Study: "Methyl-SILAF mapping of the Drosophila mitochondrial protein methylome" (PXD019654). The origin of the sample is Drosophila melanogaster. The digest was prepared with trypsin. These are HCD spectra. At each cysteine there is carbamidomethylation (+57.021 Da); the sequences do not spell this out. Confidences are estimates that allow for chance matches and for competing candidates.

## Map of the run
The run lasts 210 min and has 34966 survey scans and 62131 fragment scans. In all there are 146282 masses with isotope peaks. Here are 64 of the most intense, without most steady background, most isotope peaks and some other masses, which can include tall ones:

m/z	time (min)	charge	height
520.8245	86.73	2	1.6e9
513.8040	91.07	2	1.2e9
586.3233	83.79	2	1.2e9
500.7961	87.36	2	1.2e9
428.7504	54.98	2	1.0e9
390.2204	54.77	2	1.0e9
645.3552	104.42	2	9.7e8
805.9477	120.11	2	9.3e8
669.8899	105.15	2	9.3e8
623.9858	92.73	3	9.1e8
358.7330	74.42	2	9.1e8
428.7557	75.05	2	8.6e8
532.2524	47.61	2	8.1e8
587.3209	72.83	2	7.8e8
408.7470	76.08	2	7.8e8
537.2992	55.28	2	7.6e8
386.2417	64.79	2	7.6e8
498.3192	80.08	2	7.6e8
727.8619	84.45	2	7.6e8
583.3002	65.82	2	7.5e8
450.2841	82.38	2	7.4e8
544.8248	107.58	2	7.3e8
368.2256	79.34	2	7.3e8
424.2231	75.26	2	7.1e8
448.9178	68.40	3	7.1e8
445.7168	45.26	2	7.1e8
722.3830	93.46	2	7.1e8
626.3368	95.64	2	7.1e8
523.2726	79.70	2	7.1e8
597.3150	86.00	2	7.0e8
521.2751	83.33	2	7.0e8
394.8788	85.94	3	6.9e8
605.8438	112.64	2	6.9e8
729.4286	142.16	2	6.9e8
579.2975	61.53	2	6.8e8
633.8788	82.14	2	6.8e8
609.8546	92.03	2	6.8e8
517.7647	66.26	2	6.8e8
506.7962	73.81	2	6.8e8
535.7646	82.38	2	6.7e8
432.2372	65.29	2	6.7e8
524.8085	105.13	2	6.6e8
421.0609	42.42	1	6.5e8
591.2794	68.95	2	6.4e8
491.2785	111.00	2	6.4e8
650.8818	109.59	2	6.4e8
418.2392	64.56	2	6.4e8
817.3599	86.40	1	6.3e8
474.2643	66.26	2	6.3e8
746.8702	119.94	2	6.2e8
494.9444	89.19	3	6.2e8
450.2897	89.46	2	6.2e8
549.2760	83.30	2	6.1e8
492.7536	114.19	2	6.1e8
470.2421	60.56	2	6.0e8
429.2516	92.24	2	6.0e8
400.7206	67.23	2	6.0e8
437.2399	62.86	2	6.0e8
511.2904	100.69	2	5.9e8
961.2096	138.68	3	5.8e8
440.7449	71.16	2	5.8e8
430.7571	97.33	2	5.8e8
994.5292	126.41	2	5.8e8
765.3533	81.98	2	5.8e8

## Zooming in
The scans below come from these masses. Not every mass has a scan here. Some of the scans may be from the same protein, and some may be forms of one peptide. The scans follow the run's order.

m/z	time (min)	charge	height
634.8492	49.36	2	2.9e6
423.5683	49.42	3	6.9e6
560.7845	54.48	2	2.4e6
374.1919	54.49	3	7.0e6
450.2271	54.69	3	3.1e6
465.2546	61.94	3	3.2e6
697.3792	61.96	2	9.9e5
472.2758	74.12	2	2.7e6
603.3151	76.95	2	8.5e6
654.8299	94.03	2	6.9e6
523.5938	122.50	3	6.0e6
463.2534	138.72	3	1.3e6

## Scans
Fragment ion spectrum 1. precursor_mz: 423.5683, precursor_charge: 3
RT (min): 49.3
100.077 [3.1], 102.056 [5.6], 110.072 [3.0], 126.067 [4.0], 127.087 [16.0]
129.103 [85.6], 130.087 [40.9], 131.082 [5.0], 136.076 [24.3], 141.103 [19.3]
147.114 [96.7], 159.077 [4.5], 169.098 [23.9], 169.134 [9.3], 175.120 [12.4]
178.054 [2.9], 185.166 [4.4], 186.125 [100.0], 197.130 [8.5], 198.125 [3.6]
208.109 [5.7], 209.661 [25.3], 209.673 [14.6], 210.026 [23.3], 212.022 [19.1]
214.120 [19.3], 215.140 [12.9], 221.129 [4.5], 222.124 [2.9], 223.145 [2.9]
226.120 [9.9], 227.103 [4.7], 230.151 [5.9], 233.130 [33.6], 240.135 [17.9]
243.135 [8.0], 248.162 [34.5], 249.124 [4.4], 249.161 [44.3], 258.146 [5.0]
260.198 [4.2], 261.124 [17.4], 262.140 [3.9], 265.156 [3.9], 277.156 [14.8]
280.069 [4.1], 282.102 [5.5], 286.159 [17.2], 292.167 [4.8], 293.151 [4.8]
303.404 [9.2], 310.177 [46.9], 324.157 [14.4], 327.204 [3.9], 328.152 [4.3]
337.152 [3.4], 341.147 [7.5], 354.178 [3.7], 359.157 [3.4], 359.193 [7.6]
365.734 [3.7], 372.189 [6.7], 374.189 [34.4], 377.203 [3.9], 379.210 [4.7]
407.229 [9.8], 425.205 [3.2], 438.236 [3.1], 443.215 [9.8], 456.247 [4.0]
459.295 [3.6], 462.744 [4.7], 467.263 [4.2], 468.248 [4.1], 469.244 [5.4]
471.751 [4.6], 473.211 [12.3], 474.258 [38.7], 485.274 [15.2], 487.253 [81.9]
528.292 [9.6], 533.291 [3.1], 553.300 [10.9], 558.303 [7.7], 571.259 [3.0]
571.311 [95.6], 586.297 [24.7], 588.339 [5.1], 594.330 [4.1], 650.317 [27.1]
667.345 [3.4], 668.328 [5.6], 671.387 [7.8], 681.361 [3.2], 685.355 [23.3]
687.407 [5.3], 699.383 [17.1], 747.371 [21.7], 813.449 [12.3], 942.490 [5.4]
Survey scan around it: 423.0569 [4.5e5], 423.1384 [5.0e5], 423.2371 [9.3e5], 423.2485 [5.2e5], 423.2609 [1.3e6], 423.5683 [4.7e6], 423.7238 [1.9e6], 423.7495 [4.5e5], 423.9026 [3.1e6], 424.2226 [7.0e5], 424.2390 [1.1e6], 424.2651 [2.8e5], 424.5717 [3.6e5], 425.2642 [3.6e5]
Top candidate: NVLEKNPPETK (very high, 99%)
Labelled peaks: immonium E 102.056; y1-H2O 129.103; y1-NH3 130.087; y1 147.114; a2 186.125; b2 214.120; int LE-CO 215.140; int PE 227.103; y2-H2O 230.151; int EK-H2O 240.135; int LE 243.135; y2 248.162; int EK 258.146; y5-H2O 2+ 277.156; y5 2+ 286.159; b3-NH3 310.177; int PPE 324.157; b3 327.204; int PET 328.152; int EKN-H2O 354.178; y3-H2O 359.193; int EKN 372.189; y3 377.203; y7 2+ 407.229; int PPET 425.205; b4-H2O 438.236; b4 456.247; y8-H2O 2+ 462.744; int EKNP 469.244; y8 2+ 471.751; y4 474.258; int LEKN 485.274; y9 2+ 528.292; y5-H2O 553.300; y5 571.311; y6-H2O 667.345; y6-NH3 668.328; b6-NH3 681.361; y6 685.355; y7 813.449; y8 942.490

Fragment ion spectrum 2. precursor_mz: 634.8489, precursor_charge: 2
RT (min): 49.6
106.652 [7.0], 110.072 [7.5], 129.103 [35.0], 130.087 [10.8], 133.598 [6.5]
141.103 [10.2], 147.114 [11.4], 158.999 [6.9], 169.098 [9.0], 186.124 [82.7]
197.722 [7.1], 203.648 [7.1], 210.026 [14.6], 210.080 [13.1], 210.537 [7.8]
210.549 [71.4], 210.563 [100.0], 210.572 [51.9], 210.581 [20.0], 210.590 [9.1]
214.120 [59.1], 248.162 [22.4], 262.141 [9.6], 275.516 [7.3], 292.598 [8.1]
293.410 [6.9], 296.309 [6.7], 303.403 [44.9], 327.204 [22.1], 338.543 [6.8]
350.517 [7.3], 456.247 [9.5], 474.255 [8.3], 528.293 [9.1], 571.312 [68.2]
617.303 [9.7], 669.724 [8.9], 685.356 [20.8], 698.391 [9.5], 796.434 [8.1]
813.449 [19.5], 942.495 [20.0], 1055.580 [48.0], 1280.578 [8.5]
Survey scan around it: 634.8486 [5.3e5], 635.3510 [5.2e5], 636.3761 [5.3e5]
The same neutral mass as scan 1, in a different charge state and at about the same time. The peaks in common include scan 1's y1, y2, y4, y5, y6, y7, y8 and y9 2+.
Top candidate: NVLEKNPPETK (very high, 99%)
Labelled peaks: y1-H2O 129.103; y1-NH3 130.087; y1 147.114; a2 186.124; b2 214.120; y2 248.162; b3 327.204; b4 456.247; y4 474.255; y9 2+ 528.293; y5 571.312; y6 685.356; b6 698.391; y7 813.449; y8 942.495; y9 1055.580

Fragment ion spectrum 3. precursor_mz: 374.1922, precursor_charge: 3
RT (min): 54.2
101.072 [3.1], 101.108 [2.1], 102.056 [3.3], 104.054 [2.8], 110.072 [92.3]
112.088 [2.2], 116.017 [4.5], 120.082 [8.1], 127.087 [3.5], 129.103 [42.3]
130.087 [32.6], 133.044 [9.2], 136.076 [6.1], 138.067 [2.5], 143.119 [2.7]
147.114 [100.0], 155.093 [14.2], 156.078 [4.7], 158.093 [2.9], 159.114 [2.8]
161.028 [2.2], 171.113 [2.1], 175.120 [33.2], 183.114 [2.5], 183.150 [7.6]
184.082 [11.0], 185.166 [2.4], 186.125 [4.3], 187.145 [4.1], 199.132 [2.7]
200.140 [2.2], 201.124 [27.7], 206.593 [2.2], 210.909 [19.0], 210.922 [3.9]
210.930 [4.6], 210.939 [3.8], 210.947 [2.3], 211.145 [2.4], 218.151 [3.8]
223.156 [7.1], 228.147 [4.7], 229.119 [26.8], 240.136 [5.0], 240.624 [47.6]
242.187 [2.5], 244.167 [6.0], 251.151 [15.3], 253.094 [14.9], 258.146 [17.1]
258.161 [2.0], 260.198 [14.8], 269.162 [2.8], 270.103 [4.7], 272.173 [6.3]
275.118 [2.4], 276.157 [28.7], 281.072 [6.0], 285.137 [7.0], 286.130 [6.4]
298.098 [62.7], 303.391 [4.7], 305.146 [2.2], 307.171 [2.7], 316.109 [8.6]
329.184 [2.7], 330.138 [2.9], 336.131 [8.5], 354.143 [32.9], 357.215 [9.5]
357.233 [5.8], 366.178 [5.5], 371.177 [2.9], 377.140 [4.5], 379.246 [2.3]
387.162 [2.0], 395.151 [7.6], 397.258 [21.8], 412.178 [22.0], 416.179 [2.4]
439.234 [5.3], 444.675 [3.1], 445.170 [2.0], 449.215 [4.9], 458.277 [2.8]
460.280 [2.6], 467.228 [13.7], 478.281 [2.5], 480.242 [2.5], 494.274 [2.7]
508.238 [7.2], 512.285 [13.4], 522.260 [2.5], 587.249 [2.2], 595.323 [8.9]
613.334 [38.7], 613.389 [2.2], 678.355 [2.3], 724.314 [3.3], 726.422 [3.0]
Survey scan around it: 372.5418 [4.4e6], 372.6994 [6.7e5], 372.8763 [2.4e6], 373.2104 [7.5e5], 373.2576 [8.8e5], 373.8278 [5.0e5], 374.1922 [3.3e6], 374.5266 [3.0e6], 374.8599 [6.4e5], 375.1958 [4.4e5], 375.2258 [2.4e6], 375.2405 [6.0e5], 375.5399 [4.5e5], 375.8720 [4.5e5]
Top candidate: HCPITDHLK (very high, 99%)
Labelled peaks: immonium K 101.108; immonium H 110.072; y1-H2O 129.103; y1-NH3 130.087; immonium C(cam) 133.044; y1 147.114; int PI-CO 183.150; y3 2+ 199.132; int PI 211.145; int HL-CO 223.156; y2-H2O 242.187; int HL 251.151; int DH 253.094; y2 260.198; a2 270.103; b2 298.098; b5 2+ 305.146; y5 2+ 307.171; int TDH-H2O 336.131; int TDH 354.143; int DHL 366.178; int CPI 371.177; b3-H2O 377.140; y3-H2O 379.246; b3 395.151; y3 397.258; int ITDH 467.228; a4 480.242; y4-H2O 494.274; b4 508.238; y4 512.285; y5-H2O 595.323; y5 613.334; b6 724.314; y6 726.422

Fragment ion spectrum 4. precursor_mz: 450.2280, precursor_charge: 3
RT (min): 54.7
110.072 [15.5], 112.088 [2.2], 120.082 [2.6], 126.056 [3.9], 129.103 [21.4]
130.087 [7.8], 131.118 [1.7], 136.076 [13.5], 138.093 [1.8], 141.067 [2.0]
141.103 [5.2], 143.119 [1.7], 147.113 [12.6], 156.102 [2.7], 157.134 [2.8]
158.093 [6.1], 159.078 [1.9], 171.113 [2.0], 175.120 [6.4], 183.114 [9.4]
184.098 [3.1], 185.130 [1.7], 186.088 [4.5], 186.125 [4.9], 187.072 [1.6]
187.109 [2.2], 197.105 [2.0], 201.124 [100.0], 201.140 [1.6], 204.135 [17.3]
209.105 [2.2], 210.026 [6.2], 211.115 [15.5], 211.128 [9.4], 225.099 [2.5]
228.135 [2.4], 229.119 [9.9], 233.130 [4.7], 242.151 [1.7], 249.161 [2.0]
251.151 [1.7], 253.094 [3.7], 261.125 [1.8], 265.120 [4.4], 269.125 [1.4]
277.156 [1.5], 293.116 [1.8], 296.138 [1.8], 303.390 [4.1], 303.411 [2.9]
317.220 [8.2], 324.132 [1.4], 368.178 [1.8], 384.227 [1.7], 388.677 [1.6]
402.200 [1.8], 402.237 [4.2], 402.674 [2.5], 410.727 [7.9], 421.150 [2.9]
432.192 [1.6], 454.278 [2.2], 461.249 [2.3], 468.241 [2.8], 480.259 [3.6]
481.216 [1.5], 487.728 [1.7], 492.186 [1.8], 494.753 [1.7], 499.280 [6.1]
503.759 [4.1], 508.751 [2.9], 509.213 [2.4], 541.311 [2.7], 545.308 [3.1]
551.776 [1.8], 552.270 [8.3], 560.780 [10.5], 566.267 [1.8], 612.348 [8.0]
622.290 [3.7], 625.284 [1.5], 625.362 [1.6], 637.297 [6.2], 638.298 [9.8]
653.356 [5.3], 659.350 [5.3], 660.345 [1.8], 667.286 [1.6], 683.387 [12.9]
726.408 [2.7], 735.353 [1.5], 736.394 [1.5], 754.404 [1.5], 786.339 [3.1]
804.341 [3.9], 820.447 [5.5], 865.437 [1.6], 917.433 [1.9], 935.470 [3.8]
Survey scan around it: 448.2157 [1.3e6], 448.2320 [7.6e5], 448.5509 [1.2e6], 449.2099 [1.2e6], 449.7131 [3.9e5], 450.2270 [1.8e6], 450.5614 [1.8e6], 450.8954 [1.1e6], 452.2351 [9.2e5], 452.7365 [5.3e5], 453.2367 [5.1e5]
Top candidate: DLNADHAASHLGK (very high, 99%)
Labelled peaks: immonium H 110.072; y1-H2O 129.103; y1-NH3 130.087; int AS-H2O 141.067; int LG-CO 143.119; y1 147.113; int NA-CO 158.093; int AS 159.078; int LG 171.113; int NA 186.088; y2-H2O 186.125; int AD 187.072; y2-NH3 187.109; int SH-CO 197.105; a2 201.124; y2 204.135; int HA 209.105; int SH 225.099; int LN 228.135; b2 229.119; int HL 251.151; int DH 253.094; int ASH 296.138; y3 317.220; int ADH 324.132; y8 2+ 410.727; y4 454.278; y9 2+ 468.241; y10-H2O 2+ 494.753; y10 2+ 503.759; y5 541.311; y11-H2O 2+ 551.776; y11-NH3 2+ 552.270; y11 2+ 560.780; y6 612.348; y7 683.387; y8 820.447; y9 935.470

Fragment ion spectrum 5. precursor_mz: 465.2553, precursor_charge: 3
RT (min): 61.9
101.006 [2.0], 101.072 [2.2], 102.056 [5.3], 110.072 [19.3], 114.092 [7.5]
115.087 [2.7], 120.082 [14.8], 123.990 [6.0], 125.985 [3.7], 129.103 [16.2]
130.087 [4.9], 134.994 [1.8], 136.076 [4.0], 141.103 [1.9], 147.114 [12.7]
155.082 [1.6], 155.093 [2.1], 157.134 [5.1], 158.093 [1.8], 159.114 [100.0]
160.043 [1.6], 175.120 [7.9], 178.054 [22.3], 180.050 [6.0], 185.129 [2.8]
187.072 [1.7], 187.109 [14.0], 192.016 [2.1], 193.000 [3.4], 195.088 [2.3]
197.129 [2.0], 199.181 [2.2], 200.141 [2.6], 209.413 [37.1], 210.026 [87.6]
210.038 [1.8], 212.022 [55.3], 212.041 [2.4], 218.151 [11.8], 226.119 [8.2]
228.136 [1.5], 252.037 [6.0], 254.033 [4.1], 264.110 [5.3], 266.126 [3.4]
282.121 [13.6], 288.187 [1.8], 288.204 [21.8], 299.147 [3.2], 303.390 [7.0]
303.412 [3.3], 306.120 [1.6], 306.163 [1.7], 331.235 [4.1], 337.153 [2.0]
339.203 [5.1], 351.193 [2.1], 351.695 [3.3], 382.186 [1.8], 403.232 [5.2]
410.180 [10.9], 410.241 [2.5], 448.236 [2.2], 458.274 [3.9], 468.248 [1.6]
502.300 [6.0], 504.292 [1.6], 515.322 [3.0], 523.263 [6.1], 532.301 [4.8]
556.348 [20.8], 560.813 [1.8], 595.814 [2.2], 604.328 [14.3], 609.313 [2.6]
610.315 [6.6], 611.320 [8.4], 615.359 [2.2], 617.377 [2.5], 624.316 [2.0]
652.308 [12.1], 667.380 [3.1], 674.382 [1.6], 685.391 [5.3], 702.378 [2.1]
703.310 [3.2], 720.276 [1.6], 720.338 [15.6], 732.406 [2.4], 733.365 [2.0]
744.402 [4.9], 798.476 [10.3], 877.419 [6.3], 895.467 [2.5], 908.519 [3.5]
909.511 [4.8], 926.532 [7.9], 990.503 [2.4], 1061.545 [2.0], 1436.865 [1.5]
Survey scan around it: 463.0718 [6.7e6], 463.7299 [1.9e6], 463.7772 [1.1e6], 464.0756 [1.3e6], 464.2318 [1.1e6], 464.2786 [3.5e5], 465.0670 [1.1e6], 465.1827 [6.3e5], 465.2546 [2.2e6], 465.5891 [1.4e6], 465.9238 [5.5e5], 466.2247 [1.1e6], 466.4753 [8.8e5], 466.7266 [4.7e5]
Top candidate: SVSGHQIEPQIAK (very high, 99%)
Labelled peaks: immonium Q 101.072; immonium E 102.056; immonium H 110.072; y1-H2O 129.103; y1-NH3 130.087; y1 147.114; a2 159.114; b2 187.109; y2-H2O 200.141; y2 218.151; int SGH-H2O 264.110; int SGH 282.121; y3 331.235; int PQI 339.203; int SGHQ 410.180; int PQIA 410.241; int QIEP 468.248; b10-H2O 2+ 523.263; y9 2+ 532.301; y5 556.348; y10 2+ 560.813; y11-NH3 2+ 595.814; y11 2+ 604.328; y6-H2O 667.380; y6 685.391; y7 798.476; y8-H2O 908.519; y8-NH3 909.511; y8 926.532

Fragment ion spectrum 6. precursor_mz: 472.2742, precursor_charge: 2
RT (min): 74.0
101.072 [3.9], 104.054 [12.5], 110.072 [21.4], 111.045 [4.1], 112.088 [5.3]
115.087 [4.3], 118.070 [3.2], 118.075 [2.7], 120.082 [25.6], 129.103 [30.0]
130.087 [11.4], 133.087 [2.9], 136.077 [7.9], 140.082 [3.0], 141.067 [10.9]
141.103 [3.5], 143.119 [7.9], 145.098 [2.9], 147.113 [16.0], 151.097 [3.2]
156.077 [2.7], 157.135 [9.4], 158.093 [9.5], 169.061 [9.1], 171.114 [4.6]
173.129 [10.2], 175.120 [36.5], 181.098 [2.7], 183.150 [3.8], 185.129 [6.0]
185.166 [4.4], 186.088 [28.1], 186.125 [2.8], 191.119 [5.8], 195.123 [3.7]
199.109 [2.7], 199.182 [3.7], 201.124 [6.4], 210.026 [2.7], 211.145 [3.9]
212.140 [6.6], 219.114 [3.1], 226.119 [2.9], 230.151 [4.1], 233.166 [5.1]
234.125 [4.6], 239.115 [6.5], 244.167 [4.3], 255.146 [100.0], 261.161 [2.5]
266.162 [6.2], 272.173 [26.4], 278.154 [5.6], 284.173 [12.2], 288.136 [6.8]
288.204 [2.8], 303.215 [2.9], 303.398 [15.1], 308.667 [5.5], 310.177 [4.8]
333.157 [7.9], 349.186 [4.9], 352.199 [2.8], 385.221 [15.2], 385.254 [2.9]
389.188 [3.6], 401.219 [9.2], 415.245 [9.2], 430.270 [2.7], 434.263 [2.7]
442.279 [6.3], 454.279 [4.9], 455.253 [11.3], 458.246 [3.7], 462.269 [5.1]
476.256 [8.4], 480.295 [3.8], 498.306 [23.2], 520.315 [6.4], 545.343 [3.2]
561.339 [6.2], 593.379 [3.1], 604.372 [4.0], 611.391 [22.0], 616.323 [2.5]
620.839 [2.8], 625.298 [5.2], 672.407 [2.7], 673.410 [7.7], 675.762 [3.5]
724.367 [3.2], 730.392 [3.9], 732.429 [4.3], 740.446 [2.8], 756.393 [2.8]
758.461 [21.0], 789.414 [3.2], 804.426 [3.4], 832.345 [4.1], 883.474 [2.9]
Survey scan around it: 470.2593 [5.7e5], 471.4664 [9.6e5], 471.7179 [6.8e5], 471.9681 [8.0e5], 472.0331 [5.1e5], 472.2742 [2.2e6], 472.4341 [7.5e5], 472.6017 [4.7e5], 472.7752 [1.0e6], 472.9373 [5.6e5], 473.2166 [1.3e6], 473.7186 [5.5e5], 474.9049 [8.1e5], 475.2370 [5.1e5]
Top candidate: ANFLLTHK (very high, 99%)
Labelled peaks: immonium H 110.072; immonium F 120.082; y1-H2O 129.103; y1-NH3 130.087; y1 147.113; a2 158.093; b2-NH3 169.061; b2 186.088; y2-H2O 266.162; y2 284.173; b3 333.157; int LTH 352.199; y3 385.221; y4-H2O 480.295; y4 498.306; y5-H2O 593.379; y5 611.391; y6-H2O 740.446; y6 758.461

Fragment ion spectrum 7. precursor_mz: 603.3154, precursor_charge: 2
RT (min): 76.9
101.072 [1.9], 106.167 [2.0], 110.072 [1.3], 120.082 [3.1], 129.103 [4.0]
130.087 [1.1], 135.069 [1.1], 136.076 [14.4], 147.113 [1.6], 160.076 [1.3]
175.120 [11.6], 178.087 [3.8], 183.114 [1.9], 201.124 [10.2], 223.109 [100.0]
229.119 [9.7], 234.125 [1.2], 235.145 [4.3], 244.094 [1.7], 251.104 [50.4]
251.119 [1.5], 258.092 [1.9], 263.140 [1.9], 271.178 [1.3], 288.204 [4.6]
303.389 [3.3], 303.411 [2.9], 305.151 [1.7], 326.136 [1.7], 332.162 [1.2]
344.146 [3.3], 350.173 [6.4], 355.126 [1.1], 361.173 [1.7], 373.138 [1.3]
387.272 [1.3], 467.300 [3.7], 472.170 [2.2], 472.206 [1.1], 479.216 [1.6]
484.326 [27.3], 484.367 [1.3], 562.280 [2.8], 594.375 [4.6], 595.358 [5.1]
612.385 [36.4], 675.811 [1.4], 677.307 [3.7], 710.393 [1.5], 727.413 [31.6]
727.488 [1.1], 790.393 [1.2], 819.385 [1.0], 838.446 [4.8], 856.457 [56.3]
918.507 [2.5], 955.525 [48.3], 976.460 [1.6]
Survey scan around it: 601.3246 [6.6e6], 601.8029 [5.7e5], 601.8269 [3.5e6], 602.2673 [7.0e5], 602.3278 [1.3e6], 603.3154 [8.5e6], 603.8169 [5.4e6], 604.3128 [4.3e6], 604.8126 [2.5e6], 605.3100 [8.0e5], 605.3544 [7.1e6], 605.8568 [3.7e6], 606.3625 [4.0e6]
Top candidate: SYVEDQPVLR (very high, 99%)
Labelled peaks: immonium Q 101.072; immonium Y 136.076; y1 175.120; int VE-CO 201.124; a2 223.109; int VE 229.119; int YV-CO 235.145; int DQ 244.094; b2 251.104; int YV 263.140; y2-NH3 271.178; y2 288.204; int VED-H2O 326.136; b3-H2O 332.162; int VED 344.146; b3 350.173; int EDQ-H2O 355.126; int EDQ 373.138; y3 387.272; y4-NH3 467.300; int VEDQ 472.206; b4 479.216; y4 484.326; y5-NH3 595.358; y5 612.385; y6-NH3 710.393; y6 727.413; y7-H2O 838.446; y7 856.457; y8 955.525

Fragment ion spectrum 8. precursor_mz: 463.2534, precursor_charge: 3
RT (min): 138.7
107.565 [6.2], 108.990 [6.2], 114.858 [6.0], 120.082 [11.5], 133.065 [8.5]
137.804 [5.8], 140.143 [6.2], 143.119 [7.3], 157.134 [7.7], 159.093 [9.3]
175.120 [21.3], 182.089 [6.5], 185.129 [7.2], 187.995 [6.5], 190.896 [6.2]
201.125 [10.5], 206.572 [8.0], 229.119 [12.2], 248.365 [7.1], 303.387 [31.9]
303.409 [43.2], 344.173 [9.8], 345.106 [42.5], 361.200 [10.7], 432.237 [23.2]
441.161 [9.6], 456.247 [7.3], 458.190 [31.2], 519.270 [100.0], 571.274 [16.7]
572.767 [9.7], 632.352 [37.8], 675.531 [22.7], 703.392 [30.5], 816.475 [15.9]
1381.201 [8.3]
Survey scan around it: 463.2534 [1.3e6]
Top candidate: DNDIILAISAWR via the M+1 peak (very high, 99%)
Labelled peaks: int LA-CO 157.134; immonium W 159.093; y1 175.120; int LA 185.129; int IS 201.125; int DI 229.119; y2-NH3 344.173; b3 345.106; y2 361.200; y3 432.237; b4-NH3 441.161; int NDII 456.247; b4 458.190; y4 519.270; b5 571.274; y5 632.352; y6 703.392; y7 816.475

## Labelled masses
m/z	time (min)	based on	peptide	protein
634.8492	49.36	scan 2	NVLEKNPPETK	CRAT
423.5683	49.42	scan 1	NVLEKNPPETK	CRAT
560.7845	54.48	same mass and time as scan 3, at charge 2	HCPITDHLK	CRAT
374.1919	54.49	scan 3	HCPITDHLK	CRAT
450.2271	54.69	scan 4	DLNADHAASHLGK	sicily
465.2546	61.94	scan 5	SVSGHQIEPQIAK	sicily
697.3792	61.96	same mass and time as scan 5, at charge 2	SVSGHQIEPQIAK	sicily
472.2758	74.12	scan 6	ANFLLTHK	sicily
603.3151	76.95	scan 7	SYVEDQPVLR	sicily
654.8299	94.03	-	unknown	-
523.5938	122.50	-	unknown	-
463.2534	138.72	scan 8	DNDIILAISAWR via the M+1 peak	CRAT

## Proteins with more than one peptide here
- Scans 1, 2, 3 and 8: 3 peptides of Carnitine O-Acetyl-Transferase, isoform A (CRAT, Q9VI16). These scans cover residues 615-635 and 649-659 of its 662 residues.
- Scans 4, 5, 6 and 7: 4 peptides of NADH dehydrogenase (ubiquinone) complex I, assembly factor 6 homolog (sicily, Q9VYS5). These scans cover residues 95-107, 128-137, 197-209 and 305-312 of its 334 residues.